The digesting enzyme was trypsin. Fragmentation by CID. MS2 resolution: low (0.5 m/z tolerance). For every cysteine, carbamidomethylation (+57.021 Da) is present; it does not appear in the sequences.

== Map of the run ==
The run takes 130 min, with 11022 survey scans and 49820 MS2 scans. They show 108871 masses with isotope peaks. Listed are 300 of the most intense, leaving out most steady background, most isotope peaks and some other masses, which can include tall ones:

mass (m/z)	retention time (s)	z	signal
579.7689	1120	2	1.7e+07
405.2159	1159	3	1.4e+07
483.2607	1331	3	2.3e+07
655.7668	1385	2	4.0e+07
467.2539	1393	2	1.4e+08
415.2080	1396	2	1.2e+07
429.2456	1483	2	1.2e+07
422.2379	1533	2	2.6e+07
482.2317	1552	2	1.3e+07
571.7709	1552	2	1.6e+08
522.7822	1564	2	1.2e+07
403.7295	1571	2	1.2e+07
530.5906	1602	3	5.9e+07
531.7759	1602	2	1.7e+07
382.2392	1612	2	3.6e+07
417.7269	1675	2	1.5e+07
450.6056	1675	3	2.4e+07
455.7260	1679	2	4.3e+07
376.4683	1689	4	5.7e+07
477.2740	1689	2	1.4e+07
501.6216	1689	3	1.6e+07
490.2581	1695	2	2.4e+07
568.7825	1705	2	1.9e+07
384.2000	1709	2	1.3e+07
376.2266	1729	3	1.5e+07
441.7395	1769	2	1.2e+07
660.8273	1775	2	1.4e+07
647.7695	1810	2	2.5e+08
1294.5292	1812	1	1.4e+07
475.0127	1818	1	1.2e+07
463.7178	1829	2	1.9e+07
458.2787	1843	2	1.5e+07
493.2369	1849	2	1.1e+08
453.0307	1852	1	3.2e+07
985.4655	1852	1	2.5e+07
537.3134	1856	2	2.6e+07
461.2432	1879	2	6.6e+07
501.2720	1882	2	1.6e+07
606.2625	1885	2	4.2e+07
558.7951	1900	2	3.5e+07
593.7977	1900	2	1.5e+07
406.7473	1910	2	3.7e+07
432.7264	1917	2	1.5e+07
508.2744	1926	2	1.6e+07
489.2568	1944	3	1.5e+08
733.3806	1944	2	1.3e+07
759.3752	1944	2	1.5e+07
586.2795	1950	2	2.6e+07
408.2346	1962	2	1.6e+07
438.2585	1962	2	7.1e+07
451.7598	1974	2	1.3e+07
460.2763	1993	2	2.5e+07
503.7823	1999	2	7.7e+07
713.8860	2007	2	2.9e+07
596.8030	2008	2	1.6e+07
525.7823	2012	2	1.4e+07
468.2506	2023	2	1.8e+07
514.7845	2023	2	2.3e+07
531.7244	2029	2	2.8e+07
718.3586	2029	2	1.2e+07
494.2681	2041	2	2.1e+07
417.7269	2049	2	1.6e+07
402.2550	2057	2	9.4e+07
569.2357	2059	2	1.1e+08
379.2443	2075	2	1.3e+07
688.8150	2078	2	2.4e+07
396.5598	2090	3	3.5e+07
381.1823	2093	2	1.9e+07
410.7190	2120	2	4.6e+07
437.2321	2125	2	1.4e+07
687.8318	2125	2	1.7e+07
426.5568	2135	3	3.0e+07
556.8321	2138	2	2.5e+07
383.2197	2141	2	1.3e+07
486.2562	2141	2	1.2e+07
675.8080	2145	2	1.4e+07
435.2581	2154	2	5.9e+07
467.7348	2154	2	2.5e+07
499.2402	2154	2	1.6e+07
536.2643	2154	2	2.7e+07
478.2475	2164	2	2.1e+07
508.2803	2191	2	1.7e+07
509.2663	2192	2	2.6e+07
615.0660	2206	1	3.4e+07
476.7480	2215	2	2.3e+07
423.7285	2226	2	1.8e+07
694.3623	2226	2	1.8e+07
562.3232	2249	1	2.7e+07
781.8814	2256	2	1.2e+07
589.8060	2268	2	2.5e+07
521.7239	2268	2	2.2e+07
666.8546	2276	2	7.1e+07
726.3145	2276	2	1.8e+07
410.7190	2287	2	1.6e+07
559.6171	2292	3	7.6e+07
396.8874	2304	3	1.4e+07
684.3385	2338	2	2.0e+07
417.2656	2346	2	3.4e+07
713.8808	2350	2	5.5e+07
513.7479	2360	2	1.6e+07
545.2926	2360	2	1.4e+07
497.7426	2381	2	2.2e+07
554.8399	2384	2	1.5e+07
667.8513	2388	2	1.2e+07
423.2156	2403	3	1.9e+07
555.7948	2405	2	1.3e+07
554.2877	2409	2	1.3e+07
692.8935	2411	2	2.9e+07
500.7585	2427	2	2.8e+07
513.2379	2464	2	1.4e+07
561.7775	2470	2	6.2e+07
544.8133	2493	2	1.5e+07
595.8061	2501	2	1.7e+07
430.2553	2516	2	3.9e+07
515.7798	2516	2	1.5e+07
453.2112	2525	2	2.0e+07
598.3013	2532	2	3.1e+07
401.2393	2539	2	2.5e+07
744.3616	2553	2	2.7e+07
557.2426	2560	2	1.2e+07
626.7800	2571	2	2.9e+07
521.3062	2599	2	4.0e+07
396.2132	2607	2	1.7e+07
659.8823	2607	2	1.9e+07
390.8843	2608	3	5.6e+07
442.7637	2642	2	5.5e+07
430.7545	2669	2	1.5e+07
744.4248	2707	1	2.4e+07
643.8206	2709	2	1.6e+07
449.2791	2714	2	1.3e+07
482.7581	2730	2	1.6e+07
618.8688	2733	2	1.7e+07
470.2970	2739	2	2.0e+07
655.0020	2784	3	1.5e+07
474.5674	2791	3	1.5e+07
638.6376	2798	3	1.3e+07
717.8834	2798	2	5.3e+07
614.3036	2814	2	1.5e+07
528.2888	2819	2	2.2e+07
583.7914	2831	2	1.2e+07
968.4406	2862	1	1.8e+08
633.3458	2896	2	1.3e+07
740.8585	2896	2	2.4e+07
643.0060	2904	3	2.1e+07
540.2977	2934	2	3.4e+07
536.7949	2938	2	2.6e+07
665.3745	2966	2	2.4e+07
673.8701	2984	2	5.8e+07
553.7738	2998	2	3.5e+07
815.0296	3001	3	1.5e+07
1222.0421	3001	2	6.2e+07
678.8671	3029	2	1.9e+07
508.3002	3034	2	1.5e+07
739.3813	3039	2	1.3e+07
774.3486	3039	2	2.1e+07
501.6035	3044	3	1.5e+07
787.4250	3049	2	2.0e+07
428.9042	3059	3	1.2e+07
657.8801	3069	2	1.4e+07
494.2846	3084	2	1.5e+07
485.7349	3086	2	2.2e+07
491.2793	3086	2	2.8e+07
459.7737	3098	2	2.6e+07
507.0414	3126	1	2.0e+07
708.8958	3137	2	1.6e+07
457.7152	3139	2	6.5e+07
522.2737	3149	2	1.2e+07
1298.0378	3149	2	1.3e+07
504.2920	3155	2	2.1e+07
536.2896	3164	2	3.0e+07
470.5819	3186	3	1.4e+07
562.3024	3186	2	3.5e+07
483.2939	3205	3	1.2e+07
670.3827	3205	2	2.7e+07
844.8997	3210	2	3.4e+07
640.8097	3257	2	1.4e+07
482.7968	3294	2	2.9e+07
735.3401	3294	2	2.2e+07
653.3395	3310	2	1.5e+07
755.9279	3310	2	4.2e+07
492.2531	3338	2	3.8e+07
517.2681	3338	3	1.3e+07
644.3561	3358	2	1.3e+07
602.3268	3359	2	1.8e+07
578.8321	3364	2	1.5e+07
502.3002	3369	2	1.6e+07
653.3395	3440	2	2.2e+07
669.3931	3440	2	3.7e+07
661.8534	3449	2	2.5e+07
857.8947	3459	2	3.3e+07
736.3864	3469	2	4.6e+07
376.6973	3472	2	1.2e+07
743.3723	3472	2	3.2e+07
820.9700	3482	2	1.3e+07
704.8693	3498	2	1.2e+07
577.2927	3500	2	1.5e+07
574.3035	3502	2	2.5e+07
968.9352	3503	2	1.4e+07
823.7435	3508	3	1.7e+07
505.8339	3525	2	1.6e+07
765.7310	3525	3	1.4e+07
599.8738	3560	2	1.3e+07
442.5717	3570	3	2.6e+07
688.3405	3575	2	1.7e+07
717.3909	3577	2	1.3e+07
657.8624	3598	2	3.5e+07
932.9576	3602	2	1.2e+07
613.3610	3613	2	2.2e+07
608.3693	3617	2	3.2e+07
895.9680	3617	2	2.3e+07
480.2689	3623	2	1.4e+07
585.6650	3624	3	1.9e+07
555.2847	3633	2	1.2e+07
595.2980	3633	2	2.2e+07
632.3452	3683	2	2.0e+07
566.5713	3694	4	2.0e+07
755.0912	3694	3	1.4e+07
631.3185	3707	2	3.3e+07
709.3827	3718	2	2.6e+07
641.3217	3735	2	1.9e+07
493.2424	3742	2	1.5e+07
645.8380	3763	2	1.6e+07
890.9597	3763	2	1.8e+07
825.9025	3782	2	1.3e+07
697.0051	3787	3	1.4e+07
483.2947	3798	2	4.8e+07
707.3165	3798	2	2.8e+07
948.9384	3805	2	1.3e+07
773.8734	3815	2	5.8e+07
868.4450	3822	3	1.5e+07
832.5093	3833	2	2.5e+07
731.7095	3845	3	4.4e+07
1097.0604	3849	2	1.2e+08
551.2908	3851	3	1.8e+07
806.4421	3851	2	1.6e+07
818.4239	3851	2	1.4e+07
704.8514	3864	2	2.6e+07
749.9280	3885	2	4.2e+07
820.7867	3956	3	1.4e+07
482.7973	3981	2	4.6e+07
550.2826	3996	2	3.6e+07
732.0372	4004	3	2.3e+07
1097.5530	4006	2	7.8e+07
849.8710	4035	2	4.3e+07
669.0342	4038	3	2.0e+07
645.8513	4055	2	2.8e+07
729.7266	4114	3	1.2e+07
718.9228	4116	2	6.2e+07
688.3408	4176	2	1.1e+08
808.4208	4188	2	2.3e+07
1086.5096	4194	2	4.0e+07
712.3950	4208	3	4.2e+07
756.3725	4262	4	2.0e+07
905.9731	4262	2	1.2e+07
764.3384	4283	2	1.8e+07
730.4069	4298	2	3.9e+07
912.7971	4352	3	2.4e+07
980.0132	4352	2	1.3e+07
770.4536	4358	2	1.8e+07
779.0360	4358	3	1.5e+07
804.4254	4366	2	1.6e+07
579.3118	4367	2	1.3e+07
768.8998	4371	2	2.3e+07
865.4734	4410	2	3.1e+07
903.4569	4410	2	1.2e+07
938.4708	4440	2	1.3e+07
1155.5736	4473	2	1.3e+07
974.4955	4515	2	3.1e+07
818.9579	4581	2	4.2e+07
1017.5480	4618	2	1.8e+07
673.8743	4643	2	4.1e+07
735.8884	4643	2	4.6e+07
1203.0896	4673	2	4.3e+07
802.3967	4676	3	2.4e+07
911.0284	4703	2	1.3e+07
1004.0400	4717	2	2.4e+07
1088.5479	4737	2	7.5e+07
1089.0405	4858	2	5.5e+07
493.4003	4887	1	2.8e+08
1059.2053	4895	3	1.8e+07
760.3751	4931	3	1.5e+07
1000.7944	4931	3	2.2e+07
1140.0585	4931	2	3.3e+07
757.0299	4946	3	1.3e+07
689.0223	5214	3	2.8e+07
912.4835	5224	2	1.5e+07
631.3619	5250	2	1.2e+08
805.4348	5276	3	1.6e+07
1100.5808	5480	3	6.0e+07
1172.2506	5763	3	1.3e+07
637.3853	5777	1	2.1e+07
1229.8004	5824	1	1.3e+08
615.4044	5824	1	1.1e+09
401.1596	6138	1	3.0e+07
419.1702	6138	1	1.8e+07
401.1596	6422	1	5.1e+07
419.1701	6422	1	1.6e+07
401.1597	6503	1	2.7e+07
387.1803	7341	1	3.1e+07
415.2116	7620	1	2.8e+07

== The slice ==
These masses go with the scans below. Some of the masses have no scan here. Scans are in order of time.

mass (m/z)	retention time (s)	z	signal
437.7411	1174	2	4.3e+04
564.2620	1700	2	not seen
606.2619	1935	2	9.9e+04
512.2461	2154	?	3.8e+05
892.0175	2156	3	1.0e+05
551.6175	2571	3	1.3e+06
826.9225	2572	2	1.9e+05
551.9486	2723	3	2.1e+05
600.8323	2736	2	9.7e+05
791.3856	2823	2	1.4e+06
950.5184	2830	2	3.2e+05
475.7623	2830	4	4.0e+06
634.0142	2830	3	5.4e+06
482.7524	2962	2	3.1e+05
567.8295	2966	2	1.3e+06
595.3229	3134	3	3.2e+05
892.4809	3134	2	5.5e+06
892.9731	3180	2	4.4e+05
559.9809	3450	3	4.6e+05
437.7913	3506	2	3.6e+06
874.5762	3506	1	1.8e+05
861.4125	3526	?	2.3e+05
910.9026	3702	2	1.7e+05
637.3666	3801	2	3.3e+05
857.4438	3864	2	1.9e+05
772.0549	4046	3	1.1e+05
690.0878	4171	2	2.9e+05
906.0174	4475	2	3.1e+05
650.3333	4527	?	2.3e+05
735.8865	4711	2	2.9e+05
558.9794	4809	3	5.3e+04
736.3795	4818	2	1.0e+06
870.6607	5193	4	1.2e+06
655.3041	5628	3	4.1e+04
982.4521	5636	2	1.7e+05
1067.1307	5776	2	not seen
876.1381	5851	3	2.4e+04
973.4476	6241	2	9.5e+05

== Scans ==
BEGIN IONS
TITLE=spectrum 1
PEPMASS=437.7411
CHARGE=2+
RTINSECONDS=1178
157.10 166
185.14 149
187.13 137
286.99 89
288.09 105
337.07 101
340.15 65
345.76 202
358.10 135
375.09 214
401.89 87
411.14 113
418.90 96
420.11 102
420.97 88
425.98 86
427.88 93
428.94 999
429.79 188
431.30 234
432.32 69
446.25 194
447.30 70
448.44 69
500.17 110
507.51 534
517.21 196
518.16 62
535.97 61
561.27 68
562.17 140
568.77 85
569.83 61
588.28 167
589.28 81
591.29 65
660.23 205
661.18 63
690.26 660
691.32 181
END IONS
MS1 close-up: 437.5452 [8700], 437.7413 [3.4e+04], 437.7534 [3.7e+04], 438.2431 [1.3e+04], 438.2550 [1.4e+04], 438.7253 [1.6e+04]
Matches:
  GSAAAAASLR, probability 0.85
Peak assignments: y1-H2O 157.10 | b4 286.99 | y2 288.09 | b5-H2O 340.15 | b5 358.10 | y3 375.09 | b6-H2O 411.14 | precursor-H2O++ 428.94 | y4 446.25 | y4 13C 447.30 | b7 500.17 | y5 517.21 | y5 13C 518.16 | y6 588.28 | y6 13C 589.28

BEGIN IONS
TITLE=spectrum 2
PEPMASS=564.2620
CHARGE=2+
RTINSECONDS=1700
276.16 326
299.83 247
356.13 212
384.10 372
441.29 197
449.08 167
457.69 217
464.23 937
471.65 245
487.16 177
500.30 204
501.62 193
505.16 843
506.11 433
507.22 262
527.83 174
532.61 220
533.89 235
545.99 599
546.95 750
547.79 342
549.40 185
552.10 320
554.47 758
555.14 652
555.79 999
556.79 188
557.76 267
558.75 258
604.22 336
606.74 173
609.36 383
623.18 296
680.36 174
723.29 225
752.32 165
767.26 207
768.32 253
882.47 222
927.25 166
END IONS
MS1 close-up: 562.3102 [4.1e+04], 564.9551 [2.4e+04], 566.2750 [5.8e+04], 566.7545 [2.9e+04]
Matches:
  SLCYVGGDTR, probability 0.99
Peak assignments: y2 276.16 | y7++ 384.10 | y8++ 464.23 | y5-H2O 487.16 | y5 505.16 | precursor-H2O++ 555.14 | y6 604.22 | b5 623.18 | b6 680.36 | y7 767.26 | y8 927.25

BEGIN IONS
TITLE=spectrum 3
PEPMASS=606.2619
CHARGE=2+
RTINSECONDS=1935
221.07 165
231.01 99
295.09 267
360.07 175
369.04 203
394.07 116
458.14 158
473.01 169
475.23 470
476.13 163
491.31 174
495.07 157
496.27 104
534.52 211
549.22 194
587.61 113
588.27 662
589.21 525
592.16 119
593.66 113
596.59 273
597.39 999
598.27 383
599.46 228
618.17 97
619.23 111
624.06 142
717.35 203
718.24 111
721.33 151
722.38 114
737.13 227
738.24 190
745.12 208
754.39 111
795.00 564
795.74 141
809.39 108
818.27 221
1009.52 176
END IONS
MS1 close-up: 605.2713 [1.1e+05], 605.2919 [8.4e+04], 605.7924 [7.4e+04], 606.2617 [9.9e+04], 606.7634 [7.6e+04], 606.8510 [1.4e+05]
Matches:
  DDYTEIDANR, probability 0.99
Peak assignments: b2 231.01 | y3 360.07 | b3 394.07 | y4-NH3 458.14 | y4 475.23 | y4 13C 476.13 | y8++ 491.31 | b4 495.07 | y5 588.27 | precursor-H2O++ 597.39 | b5 624.06 | y6 717.35 | y6 13C 718.24 | b6 737.13 | y7 818.27

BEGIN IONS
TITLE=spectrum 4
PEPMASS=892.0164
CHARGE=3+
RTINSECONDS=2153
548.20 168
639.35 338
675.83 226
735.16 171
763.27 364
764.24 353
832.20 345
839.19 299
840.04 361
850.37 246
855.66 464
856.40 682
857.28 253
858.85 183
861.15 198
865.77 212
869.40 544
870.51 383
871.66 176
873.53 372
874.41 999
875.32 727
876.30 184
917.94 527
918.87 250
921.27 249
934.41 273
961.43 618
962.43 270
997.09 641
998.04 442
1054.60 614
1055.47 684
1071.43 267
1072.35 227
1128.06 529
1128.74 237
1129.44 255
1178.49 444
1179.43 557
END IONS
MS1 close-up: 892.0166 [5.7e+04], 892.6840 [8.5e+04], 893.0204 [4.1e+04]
Matches:
  TGCTFDASGN(deam)GHCNTGDCGGVLQCK, probability 0.50
  TGCTFDASGNGHCN(deam)TGDCGGVLQCK, probability 0.35
Too few site-determining ions to place the modification firmly.
Peak assignments for the first candidate: y4 548.20 | y13++ or b7-H2O 735.16 | y15++ 832.20 | y17++ 917.94 | y8 921.27 | y18++ 961.43 | y19++ 997.09 | y20++ 1054.60 | y21++ 1128.06 | y22++ 1178.49

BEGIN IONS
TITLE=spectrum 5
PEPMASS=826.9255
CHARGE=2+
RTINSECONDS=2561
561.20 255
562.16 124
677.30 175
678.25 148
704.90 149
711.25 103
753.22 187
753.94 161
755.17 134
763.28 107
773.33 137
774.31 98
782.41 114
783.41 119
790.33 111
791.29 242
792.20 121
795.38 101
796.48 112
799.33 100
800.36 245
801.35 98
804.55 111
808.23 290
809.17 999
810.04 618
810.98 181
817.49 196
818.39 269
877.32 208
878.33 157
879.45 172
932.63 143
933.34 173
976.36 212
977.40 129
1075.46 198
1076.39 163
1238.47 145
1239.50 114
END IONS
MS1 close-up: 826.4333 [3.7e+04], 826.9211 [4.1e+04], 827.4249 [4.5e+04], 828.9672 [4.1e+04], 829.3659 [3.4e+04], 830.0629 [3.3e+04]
Matches:
  FPGLYVVNSDGSNKR, probability 0.99
Peak assignments: y5 561.20 | y5 13C 562.16 | b6 677.30 | y13++ 704.90 | y7 763.28 | y8 877.32 | y9 976.36 | y10 1075.46 | y10 13C 1076.39 | y11 1238.47 | y11 13C 1239.50

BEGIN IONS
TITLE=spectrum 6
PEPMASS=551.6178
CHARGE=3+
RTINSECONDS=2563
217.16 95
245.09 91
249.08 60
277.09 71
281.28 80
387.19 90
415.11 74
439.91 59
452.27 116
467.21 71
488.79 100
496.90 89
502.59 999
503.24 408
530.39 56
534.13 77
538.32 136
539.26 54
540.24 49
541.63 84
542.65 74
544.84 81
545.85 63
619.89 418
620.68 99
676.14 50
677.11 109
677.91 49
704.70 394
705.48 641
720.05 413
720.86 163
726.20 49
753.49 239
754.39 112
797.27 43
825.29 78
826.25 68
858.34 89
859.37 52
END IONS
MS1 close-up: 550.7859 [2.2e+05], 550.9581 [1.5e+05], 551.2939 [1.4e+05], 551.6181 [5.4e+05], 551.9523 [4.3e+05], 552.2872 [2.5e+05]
Matches:
  FPGLYVVNSDGSNKR, probability 0.99
Peak assignments: a2 217.16 | b2 245.09 | y5++ 281.28 | a4 387.19 | b4 415.11 | y9++ 488.79 | y14+++ 502.59 | y10++ 538.32 | y11++ 619.89 | b6 677.11 | b6 13C 677.91 | y13++ 704.70 | y14++ 753.49

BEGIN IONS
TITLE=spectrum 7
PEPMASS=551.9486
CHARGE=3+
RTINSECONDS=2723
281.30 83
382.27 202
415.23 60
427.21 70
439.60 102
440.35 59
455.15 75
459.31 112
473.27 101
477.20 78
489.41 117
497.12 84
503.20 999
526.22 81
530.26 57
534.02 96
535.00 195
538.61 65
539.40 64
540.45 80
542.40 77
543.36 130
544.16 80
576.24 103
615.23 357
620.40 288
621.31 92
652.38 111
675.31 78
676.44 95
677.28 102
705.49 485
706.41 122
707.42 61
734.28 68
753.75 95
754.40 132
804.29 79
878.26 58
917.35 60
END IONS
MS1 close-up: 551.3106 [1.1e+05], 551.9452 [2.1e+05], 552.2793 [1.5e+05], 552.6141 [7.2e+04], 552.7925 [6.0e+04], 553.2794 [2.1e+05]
Relative to scan 6, this peptide measures about 0.99 Da heavier. Shared peaks include that scan's b4, b6, y5++ and y14++.
Matches:
  FPGLYVVN(deam)SDGSNKR, probability 0.95
Peak assignments: y5++ 281.30 | y7++ 382.27 | b4 415.23 | y8++ 439.60 | y9++ 489.41 | y14+++ 503.20 | y5-H2O 543.36 | b11++ 576.24 | y11++ 620.40 | y6 or b13++ 676.44 | b6 677.28 | y13++ 705.49 | y14++ 753.75 | y8 878.26

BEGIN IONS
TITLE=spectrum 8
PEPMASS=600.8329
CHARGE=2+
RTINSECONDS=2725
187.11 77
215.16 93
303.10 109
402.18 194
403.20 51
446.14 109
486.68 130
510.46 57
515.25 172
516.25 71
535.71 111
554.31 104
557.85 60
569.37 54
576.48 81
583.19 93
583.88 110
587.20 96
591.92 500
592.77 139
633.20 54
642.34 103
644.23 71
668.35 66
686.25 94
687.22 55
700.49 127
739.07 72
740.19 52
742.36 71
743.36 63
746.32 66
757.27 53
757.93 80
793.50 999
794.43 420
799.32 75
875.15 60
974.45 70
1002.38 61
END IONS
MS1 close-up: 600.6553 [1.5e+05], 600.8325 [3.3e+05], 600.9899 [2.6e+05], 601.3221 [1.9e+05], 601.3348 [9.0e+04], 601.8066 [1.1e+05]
Matches:
  LDTENLLVQR, probability 0.99
Peak assignments: y2 303.10 | y3 402.18 | y3 13C 403.20 | y8++ 486.68 | y4 515.25 | y4 13C 516.25 | precursor-H2O++ 591.92 | b6-H2O 668.35 | b6 686.25 | b6 13C 687.22 | y6 742.36 | b7 799.32

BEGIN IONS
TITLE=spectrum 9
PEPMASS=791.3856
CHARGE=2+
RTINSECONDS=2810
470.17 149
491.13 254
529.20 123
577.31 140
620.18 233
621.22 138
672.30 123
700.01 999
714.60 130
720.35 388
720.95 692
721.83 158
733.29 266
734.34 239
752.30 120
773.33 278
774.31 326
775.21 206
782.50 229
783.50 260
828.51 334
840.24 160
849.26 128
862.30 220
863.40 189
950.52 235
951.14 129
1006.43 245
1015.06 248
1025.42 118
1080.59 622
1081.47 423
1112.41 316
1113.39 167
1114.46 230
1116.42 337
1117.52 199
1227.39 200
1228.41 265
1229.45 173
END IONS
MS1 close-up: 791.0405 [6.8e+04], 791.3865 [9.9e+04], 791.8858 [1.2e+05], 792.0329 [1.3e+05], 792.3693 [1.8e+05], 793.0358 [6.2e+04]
Matches:
  LGALDSYEIEGGETK, probability 0.99
Peak assignments: b5 470.17 | y5 491.13 | a6 529.20 | y6 620.18 | b7 720.35 | y7 733.29 | precursor-H2O++ 782.50 | b8 849.26 | y8 862.30 | y9 1025.42 | y10 1112.41 | y10 13C 1113.39 | y11 1227.39

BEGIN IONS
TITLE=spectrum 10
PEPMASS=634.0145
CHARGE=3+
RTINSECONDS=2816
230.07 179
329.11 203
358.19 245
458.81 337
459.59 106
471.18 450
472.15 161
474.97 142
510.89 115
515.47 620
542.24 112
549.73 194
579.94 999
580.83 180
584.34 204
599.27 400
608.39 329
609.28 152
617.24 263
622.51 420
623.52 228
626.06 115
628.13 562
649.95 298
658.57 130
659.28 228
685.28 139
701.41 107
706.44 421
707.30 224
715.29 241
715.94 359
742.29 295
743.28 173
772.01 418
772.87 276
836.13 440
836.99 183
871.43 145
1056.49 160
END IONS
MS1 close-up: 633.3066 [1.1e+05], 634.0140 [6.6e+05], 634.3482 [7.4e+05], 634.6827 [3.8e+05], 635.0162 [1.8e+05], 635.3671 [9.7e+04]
Matches:
  SLNDHHVLLEGTLLKPN, probability 0.99
Peak assignments: y2 230.07 | y3 358.19 | b8++ 458.81 | y4 471.18 | y4 13C 472.15 | b9++ 515.47 | y10++ 549.73 | b10++ 579.94 | y5 584.34 | y11++ or b11-H2O++ 599.27 | b11++ 608.39 | precursor-H2O+++ 628.13 | b12-H2O++ 649.95 | y12-H2O++ or b12++ 658.57 | y6 685.28 | b13-H2O++ 706.44 | b13++ 715.29 | y7 742.29 | y7 13C 743.28 | b14++ 772.01 | b15++ 836.13 | y8 871.43

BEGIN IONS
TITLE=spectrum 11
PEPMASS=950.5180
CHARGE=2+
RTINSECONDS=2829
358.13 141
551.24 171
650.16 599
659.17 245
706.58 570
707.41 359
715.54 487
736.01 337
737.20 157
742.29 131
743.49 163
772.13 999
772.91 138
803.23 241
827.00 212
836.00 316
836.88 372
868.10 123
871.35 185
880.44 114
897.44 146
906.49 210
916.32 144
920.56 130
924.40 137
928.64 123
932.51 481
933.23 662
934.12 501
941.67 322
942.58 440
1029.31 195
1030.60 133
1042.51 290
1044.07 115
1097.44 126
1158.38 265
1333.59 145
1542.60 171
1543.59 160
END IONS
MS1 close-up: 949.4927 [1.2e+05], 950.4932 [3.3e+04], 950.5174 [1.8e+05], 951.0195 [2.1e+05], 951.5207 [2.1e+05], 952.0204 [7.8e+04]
Same neutral mass as scan 10, at another charge and at about the same time. Shared peaks include scan 10's b13++, b15++, y3, y7 and y8.
Matches:
  SLNDHHVLLEGTLLKPN, probability 0.99
Peak assignments: y3 358.13 | b13++ 715.54 | y13++ 736.01 | y7 742.29 | b7 803.23 | b15++ 836.00 | y8 871.35 | b8 916.32 | precursor-H2O++ 941.67 | b9 1029.31 | y10 1097.44 | b10 1158.38 | y12 1333.59 | b14 1542.60 | b14 13C 1543.59

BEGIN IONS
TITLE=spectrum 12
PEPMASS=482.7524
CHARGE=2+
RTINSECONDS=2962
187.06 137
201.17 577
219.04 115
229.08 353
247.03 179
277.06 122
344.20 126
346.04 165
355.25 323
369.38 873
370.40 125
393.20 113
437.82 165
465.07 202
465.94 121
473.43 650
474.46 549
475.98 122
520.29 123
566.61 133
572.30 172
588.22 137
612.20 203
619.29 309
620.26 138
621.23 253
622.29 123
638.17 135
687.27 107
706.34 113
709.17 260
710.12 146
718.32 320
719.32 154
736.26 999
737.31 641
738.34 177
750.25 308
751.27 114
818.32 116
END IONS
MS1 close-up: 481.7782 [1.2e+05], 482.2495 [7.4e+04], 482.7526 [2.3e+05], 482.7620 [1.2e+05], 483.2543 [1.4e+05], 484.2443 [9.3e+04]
Matches:
  DLDEVFVK, probability 0.99
Peak assignments: a2 201.17 | b2 229.08 | b3 344.20 | y3 393.20 | b5 572.30 | y5 621.23 | y5 13C 622.29 | y6 736.26 | b7 818.32

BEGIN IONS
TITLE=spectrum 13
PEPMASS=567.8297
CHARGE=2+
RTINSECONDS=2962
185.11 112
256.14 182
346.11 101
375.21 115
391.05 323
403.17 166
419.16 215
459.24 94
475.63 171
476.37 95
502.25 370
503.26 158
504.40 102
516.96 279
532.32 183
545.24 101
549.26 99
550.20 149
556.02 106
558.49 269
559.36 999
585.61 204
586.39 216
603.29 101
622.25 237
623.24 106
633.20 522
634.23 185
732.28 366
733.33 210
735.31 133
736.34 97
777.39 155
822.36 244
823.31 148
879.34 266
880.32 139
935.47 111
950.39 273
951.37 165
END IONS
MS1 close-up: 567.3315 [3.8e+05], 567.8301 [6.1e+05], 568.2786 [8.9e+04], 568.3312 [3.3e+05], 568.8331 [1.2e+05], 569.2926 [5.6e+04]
Matches:
  ALAFVTLNSAK, probability 0.99
Peak assignments: b2 185.11 | b3 256.14 | a4 375.21 | b4 403.17 | y4 419.16 | y9++ 475.63 | b5 502.25 | b5 13C 503.26 | y5 532.32 | b6 603.29 | y6 633.20 | y6 13C 634.23 | y7 732.28 | y7 13C 733.33 | y8 879.34 | y8 13C 880.32 | y9 950.39 | y9 13C 951.37

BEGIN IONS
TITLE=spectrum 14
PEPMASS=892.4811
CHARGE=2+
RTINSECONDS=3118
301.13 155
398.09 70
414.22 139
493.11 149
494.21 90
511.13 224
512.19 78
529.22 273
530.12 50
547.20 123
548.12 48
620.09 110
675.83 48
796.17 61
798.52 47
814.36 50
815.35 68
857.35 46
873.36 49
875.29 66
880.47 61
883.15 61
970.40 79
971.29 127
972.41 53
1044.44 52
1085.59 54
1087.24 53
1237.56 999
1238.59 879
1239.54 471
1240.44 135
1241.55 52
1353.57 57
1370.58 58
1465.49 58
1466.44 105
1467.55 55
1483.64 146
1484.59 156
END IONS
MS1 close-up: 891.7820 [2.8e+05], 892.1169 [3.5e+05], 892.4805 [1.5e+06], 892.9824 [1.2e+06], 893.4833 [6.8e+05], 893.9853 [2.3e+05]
Matches:
  STASSIPGLSAANAAALPGK, probability 0.90
Peak assignments: y3 301.13 | y4 414.22 | b6-H2O 529.22 | b6 547.20 | b6 13C 548.12 | y15++ 675.83 | b9-H2O 796.17 | y18++ 798.52 | b9 814.36 | a10 873.36 | y11 970.40 | b11 972.41 | y14 1237.56 | y14 13C 1238.59 | b16-NH3 1353.57 | b16 1370.58 | b17 1483.64 | b17 13C 1484.59

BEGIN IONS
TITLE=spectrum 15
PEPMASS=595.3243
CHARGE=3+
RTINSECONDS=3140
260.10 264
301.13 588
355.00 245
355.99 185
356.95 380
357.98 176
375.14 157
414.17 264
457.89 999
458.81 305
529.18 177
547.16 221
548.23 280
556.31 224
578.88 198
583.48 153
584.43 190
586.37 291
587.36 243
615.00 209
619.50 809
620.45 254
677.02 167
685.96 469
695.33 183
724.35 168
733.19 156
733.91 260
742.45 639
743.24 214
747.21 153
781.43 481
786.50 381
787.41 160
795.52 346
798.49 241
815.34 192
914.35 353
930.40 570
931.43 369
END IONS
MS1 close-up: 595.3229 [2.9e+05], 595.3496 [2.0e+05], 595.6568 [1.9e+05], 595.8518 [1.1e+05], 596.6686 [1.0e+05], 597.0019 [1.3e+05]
The same neutral mass as scan 14, at another charge and at about the same time. Recurring here: that scan's b6, y3, y4 and y18++.
Matches:
  STASSIPGLSAANAAALPGK, probability 0.90
Peak assignments: b3 260.10 | y3 301.13 | y4 414.17 | b6-H2O 529.18 | b6 547.16 | y6 556.31 | b14++ 615.00 | y14++ 619.50 | b16-H2O++ 677.02 | b16++ 685.96 | y8-NH3 724.35 | b17++ 742.45 | y18++ 798.49

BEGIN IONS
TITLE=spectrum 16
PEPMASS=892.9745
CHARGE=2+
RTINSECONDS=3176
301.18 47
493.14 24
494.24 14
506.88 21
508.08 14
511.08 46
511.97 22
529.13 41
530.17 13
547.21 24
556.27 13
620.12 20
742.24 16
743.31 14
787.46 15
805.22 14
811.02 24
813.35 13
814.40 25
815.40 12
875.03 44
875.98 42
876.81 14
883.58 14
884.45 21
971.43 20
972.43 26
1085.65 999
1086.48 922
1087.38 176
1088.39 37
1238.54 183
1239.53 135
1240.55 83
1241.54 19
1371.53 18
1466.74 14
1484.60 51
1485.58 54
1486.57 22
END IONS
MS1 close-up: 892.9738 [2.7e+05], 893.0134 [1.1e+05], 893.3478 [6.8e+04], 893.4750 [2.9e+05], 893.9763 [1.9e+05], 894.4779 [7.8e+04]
Relative to scan 15, this peptide measures about 0.98 Da heavier. Recurring here: scan 15's b6, y3 and y6.
Matches:
  STASSIPGLSAAN(deam)AAALPGK, probability 0.85
Peak assignments: y3 301.18 | b6-H2O 529.13 | b6-H2O 13C 530.17 | b6 547.21 | y6 556.27 | y9 813.35 | b9 814.40 | b9 13C 815.40 | y11 971.43 | b11 972.43 | y14 1238.54 | y14 13C 1239.53 | b17 1484.60 | b17 13C 1485.58

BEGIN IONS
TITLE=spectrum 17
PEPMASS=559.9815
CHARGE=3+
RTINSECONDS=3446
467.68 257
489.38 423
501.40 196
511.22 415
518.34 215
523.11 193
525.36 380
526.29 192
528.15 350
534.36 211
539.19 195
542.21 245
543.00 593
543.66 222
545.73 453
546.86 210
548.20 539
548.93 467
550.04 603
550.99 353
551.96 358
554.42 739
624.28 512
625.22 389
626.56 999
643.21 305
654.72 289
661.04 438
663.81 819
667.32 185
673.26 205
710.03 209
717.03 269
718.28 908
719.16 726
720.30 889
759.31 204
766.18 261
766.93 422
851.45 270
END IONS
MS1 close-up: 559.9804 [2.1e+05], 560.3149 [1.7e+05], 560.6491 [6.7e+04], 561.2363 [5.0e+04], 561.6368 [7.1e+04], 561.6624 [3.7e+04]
Matches:
  NKDGLDIANLLQHVK, probability 0.99
Peak assignments: y4 511.22 | y9++ 518.34 | b5 528.15 | y5 624.28 | b6 643.21 | y12++ 661.04 | b13++ 717.03 | y13++ 718.28 | y7 851.45

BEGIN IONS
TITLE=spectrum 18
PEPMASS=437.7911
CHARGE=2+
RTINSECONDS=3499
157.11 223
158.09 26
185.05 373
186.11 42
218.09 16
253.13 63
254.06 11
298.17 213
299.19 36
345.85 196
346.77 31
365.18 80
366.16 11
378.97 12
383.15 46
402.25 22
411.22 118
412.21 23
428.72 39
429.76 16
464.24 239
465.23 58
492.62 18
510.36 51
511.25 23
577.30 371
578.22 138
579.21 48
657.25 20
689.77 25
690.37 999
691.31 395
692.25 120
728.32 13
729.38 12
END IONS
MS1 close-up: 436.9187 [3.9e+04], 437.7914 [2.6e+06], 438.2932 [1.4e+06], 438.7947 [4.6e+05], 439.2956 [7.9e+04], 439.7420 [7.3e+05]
Matches:
  ALLIVFAK, probability 0.99
Peak assignments: a2 157.11 | b2 185.05 | y2 218.09 | b3 298.17 | y6++ 345.85 | y3 365.18 | y3 13C 366.16 | a4 383.15 | y7++ 402.25 | b4 411.22 | b4 13C 412.21 | precursor-H2O++ 428.72 | y4 464.24 | y4 13C 465.23 | b5 510.36 | b5 13C 511.25 | y5 577.30 | y5 13C 578.22 | b6 657.25 | y6 690.37 | y6 13C 691.31

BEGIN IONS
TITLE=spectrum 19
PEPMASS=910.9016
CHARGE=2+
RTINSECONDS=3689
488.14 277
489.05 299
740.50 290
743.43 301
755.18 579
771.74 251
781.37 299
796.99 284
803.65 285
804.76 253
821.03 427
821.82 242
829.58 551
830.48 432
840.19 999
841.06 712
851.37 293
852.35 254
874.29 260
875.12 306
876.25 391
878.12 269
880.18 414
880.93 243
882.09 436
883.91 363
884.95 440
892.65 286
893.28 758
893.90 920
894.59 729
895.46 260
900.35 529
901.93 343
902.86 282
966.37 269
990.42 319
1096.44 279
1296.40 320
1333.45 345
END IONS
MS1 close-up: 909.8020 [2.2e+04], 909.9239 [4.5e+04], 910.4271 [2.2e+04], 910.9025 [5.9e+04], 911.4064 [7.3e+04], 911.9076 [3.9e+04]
Matches:
  YPYTGSWDCAMQTLK, probability 0.90
Peak assignments: y4 489.05 | y13-H2O++ 771.74 | y14++ 829.58 | y7 851.37 | precursor-H2O++ 901.93 | y8 966.37 | y11 1296.40

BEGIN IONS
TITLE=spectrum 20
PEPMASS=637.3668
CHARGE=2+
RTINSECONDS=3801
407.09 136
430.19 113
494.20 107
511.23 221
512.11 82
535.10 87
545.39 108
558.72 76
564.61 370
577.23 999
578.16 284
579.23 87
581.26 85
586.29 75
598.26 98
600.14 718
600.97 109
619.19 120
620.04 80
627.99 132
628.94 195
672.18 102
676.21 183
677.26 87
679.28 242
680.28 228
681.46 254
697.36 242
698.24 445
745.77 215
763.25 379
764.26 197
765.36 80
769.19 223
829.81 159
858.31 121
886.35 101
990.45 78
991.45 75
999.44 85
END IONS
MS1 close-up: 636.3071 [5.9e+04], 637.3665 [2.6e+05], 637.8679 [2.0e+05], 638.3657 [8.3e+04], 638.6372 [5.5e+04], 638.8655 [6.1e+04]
Matches:
  ALVNLSVAFSPR, probability 0.60
  ALVNLSVPFTGR, probability 0.20
Different peptides fit this precursor.
Peak assignments for the first candidate: b5-NH3 494.20 | b5 511.23 | b5 13C 512.11 | y10++ 545.39 | y5 577.23 | y5 13C 578.16 | b6-NH3 581.26 | b6 598.26 | y6 676.21 | y6 13C 677.26 | b7-H2O 679.28 | b7 697.36 | y7 763.25 | y7 13C 764.26 | y9 990.45

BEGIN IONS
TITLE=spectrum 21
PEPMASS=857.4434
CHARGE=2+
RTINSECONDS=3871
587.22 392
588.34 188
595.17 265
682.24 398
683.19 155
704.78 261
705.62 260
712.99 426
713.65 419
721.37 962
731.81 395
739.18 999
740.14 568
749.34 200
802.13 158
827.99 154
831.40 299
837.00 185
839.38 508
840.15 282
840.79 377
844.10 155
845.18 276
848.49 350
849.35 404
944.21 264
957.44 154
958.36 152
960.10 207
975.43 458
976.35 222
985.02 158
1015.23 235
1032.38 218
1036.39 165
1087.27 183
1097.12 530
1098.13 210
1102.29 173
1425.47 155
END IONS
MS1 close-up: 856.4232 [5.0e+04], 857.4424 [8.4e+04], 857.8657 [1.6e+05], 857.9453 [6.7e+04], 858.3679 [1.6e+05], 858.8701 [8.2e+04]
Matches:
  YVSGVATALLGSGEFSR, probability 0.90
Peak assignments: y5 595.17 | y6 682.24 | y6 13C 683.19 | y7 739.18 | y7 13C 740.14 | b8 749.34 | precursor-H2O++ 848.49 | precursor-NH3++ 849.35 | b10-H2O 957.44 | b10 975.43 | b10 13C 976.35 | b11 1032.38 | y10 1036.39

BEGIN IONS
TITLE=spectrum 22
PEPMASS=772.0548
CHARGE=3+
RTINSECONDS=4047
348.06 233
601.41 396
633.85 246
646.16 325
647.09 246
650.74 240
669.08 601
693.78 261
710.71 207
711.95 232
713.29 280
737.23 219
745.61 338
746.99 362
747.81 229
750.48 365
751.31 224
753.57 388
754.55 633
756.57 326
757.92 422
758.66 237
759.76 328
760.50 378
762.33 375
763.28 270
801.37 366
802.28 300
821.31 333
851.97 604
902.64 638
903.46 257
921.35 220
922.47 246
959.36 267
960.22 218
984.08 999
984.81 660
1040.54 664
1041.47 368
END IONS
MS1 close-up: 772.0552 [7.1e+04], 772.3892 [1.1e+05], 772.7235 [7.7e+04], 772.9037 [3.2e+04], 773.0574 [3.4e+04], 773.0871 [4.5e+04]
Matches:
  AYLYTTSPHLFAGAAEDAFIR, probability 0.90
Peak assignments: b3 348.06 | b13++ 711.95 | b6 713.29 | y6 750.48 | y6 13C 751.31 | y14++ 757.92 | y15++ 801.37 | y7 821.31 | y16++ 851.97 | y17++ 902.64 | y18++ 984.08 | y19++ 1040.54

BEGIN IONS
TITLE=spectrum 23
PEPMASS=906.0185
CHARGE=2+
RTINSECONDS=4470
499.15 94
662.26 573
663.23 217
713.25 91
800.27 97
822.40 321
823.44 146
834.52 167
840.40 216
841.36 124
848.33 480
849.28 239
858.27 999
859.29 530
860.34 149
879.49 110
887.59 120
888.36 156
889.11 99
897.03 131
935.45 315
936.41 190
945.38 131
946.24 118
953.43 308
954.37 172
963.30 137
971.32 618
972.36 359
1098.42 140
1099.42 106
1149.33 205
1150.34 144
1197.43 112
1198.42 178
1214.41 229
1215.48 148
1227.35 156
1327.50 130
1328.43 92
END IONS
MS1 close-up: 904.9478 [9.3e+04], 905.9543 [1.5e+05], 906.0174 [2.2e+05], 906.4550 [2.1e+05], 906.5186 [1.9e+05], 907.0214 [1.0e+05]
Matches:
  VIGTLLGSVLPDGTVDVR, probability 0.90
Peak assignments: a8 713.25 | y16++ 800.27 | b9-H2O 822.40 | b9-H2O 13C 823.44 | b9 840.40 | b9 13C 841.36 | y8 858.27 | y8 13C 859.29 | precursor-H2O++ 897.03 | b10-H2O 935.45 | b10-H2O 13C 936.41 | b10 953.43 | y9 971.32 | y9 13C 972.36 | y12-NH3 1197.43 | y12 1214.41 | y12 13C 1215.48 | y13 1327.50 | y13 13C 1328.43

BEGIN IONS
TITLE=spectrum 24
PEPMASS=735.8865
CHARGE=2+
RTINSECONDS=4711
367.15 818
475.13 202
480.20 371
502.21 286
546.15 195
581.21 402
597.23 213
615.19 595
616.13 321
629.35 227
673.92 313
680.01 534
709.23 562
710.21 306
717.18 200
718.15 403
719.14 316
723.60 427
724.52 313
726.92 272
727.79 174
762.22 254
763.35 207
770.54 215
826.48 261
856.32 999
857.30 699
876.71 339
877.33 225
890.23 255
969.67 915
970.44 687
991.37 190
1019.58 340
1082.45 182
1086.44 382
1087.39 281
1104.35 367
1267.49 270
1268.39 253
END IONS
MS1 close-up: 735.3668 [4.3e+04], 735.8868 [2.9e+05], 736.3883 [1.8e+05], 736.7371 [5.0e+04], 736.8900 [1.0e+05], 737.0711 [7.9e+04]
Matches:
  AGMELLFQTIYGK, probability 0.99
Peak assignments: y3 367.15 | y4 480.20 | b5 502.21 | y5 581.21 | b6-H2O 597.23 | b6 615.19 | y6 709.23 | y6 13C 710.21 | precursor-H2O++ 726.92 | b7 762.22 | y7 856.32 | y7 13C 857.30 | b8 890.23 | b9 991.37 | y9 1082.45 | b10-H2O 1086.44 | b10 1104.35 | b11 1267.49 | b11 13C 1268.39

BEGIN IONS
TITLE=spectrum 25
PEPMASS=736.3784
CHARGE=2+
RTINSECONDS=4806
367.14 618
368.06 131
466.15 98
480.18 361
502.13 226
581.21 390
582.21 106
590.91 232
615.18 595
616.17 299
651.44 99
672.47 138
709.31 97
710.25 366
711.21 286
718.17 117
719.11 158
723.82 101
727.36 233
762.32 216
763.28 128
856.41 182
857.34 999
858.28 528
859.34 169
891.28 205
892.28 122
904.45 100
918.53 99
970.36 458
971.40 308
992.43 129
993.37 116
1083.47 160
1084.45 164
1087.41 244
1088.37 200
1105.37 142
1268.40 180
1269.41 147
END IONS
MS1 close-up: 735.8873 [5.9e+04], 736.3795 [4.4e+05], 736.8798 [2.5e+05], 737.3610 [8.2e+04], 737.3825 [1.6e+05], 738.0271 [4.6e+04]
Against scan 24, the neutral mass is about 0.98 Da heavier. Shared peaks include that scan's b5, b6, b7, y3, y4 and y5.
Matches:
  AGMELLFQ(deam)TIYGK, probability 0.98
Peak assignments: y3 367.14 | y3 13C 368.06 | y4 480.18 | b5 502.13 | y5 581.21 | y5 13C 582.21 | b6 615.18 | b6 13C 616.17 | y11++ 672.47 | y6 710.25 | precursor-H2O++ 727.36 | b7 762.32 | b7 13C 763.28 | y7 857.34 | y7 13C 858.28 | b8 891.28 | b8 13C 892.28 | y8 970.36 | y8 13C 971.40 | b9 992.43 | y9 1083.47 | b10-H2O 1087.41 | b10 1105.37 | b11 1268.40 | b11 13C 1269.41

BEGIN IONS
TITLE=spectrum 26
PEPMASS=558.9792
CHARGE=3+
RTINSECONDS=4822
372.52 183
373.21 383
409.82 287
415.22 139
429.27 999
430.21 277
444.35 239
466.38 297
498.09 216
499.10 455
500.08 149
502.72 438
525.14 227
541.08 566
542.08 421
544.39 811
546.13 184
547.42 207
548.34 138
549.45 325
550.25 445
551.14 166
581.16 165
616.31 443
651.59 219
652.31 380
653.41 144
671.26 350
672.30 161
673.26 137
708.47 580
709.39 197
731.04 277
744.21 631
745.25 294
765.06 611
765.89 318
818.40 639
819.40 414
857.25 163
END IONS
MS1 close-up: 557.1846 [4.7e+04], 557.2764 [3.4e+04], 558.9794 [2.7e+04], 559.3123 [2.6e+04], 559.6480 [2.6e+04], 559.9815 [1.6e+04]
Matches:
  HDSIAGYLFNIALLK, probability 0.99
Peak assignments: b7++ 372.52 | y3 373.21 | y7++ 409.82 | b8++ 429.27 | y4 444.35 | y8++ 466.38 | b9++ 502.72 | b6 581.16 | b11++ 616.31 | b12++ 652.31 | y6 671.26 | y6 13C 672.30 | b13++ 708.47 | b7 744.21 | b7 13C 745.25 | b14++ 765.06 | y7 818.40 | y7 13C 819.40 | b8 857.25

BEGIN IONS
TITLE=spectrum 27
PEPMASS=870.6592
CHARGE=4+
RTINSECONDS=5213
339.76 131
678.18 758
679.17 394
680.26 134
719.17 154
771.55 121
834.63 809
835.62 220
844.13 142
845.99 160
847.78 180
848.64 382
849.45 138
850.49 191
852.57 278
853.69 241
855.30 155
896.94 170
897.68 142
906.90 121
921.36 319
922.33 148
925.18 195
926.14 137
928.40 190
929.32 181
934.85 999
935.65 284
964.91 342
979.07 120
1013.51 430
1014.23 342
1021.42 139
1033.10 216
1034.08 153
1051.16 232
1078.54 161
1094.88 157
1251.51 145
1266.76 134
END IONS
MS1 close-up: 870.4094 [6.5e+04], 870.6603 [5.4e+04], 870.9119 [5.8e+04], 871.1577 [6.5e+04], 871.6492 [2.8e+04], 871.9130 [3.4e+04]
Matches:
  VLDFCSHHPESLNTFAWLFDDVGIPQDYR at M+1, probability 0.90
Peak assignments: y5++ 339.76 | y5 678.18 | y5 13C 679.17 | b18+++ or y12++ 719.17 | y14++ 847.78 | b23+++ 896.94 | y15++ 921.36 | b16++ 928.40 | b24+++ 934.85 | b17++ 1021.42 | y26+++ 1051.16 | b21++ 1266.76

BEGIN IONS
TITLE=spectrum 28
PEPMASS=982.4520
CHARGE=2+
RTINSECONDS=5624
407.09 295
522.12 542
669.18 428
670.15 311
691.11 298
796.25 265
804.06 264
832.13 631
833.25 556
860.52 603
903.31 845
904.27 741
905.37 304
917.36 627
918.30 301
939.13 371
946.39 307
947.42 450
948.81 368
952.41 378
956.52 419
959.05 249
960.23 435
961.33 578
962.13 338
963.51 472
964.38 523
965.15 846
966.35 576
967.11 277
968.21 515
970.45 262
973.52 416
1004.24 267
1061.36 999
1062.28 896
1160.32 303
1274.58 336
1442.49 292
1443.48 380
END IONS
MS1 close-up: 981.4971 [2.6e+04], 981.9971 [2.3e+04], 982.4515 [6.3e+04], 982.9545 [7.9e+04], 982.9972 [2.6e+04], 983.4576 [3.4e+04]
Matches:
  DVMDMVLVTQYFDTMR, probability 0.99
Peak assignments: y3 407.09 | y4 522.12 | y5 669.18 | b6 691.11 | y6 832.13 | b8 903.31 | y7 960.23 | precursor-H2O++ 973.52 | b9 1004.24 | y8 1061.36 | y9 1160.32 | b12 1442.49

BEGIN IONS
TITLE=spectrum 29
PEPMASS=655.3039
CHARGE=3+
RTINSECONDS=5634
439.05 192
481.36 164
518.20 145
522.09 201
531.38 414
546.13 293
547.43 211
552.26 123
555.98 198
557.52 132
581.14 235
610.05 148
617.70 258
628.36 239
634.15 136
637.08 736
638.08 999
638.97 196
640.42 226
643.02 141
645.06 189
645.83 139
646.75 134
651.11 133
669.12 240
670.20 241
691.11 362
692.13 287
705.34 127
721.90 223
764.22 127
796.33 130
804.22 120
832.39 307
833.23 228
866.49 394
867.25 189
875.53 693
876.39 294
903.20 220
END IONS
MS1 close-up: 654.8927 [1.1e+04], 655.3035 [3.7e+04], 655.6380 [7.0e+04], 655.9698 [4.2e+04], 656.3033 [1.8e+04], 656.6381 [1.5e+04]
Same neutral mass as scan 28, in a different charge state and at about the same time. Recurring here: scan 28's b6, b8, y4, y5 and y6.
Matches:
  DVMDMVLVTQYFDTMR, probability 0.90
Peak assignments: y4 522.09 | y8++ 531.38 | y9++ 581.14 | y10++ 637.08 | y5-H2O 651.11 | y5 669.12 | b6 691.11 | b12++ 721.90 | b7 804.22 | y6 832.39 | y14++ 875.53 | b8 903.20

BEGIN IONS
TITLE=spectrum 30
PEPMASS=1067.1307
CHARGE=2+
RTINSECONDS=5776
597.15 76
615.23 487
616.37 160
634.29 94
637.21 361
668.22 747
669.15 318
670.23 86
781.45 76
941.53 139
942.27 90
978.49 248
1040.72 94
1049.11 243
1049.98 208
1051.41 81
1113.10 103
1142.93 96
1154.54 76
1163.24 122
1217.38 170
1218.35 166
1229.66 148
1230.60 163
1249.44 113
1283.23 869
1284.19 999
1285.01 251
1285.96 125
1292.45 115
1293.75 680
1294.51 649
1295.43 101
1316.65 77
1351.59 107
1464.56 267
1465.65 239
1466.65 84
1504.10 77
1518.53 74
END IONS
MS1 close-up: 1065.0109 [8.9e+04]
Matches: unassigned

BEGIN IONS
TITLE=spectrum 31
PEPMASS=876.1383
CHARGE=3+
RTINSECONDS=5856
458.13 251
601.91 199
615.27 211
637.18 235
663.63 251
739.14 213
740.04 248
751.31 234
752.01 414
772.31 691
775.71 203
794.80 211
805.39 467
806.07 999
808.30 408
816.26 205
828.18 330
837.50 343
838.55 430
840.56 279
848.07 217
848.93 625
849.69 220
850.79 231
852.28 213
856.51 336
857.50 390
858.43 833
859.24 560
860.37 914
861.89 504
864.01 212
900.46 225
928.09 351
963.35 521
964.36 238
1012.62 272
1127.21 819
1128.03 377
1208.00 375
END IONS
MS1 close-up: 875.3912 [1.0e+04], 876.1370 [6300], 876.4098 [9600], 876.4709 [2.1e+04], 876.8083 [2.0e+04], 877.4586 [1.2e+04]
Matches:
  LGPSAPTNYALEGSIAIAGAAVQWLR, probability 0.60
Peak assignments: y6 772.31 | y16++ 828.18 | y8 900.46 | b20++ 928.09 | b21++ 963.35

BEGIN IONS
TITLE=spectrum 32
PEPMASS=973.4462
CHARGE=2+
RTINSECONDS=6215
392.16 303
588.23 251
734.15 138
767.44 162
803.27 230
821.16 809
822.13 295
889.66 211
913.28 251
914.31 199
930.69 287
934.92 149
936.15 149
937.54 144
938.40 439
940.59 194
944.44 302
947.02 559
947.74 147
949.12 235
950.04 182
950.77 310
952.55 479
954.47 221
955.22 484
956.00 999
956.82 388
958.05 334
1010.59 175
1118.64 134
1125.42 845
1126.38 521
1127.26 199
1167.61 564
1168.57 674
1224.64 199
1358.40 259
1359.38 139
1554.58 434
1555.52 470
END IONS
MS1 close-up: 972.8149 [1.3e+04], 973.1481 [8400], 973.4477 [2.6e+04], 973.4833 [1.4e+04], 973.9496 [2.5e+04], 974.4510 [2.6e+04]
Matches:
  DGDWFLSPPDDIPVPEF, probability 0.90
Peak assignments: y3 392.16 | y5 588.23 | b6 734.15 | b7-H2O 803.27 | b7 821.16 | b7 13C 822.13 | y8-H2O 913.28 | y10 1125.42 | y10 13C 1126.38 | b12 1358.40 | b12 13C 1359.38 | b14 1554.58 | b14 13C 1555.52

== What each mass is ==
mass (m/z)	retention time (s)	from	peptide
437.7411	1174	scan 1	GSAAAAASLR
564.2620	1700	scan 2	SLCYVGGDTR
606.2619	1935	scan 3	DDYTEIDANR
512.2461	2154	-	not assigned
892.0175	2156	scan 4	TGCTFDASGN(deam)GHCNTGDCGGVLQCK (site uncertain)
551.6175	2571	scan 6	FPGLYVVNSDGSNKR
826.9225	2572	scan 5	FPGLYVVNSDGSNKR
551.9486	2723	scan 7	FPGLYVVN(deam)SDGSNKR
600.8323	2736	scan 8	LDTENLLVQR
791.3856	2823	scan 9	LGALDSYEIEGGETK
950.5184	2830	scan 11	SLNDHHVLLEGTLLKPN
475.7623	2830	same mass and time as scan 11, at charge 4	SLNDHHVLLEGTLLKPN
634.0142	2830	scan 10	SLNDHHVLLEGTLLKPN
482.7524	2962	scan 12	DLDEVFVK
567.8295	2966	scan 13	ALAFVTLNSAK
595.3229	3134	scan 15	STASSIPGLSAANAAALPGK
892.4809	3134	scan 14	STASSIPGLSAANAAALPGK
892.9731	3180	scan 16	STASSIPGLSAAN(deam)AAALPGK
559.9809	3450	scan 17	NKDGLDIANLLQHVK
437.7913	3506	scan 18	ALLIVFAK
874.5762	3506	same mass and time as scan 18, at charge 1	ALLIVFAK
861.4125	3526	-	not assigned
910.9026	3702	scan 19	YPYTGSWDCAMQTLK
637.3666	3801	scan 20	ALVNLSVAFSPR (uncertain)
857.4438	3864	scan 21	YVSGVATALLGSGEFSR
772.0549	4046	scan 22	AYLYTTSPHLFAGAAEDAFIR
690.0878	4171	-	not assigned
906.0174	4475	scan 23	VIGTLLGSVLPDGTVDVR
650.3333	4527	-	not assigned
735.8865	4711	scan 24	AGMELLFQTIYGK
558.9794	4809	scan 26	HDSIAGYLFNIALLK
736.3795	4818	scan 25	AGMELLFQ(deam)TIYGK
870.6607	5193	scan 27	VLDFCSHHPESLNTFAWLFDDVGIPQDYR at M+1
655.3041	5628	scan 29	DVMDMVLVTQYFDTMR
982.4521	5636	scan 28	DVMDMVLVTQYFDTMR
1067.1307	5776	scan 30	not assigned
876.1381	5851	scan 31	LGPSAPTNYALEGSIAIAGAAVQWLR (uncertain)
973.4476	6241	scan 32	DGDWFLSPPDDIPVPEF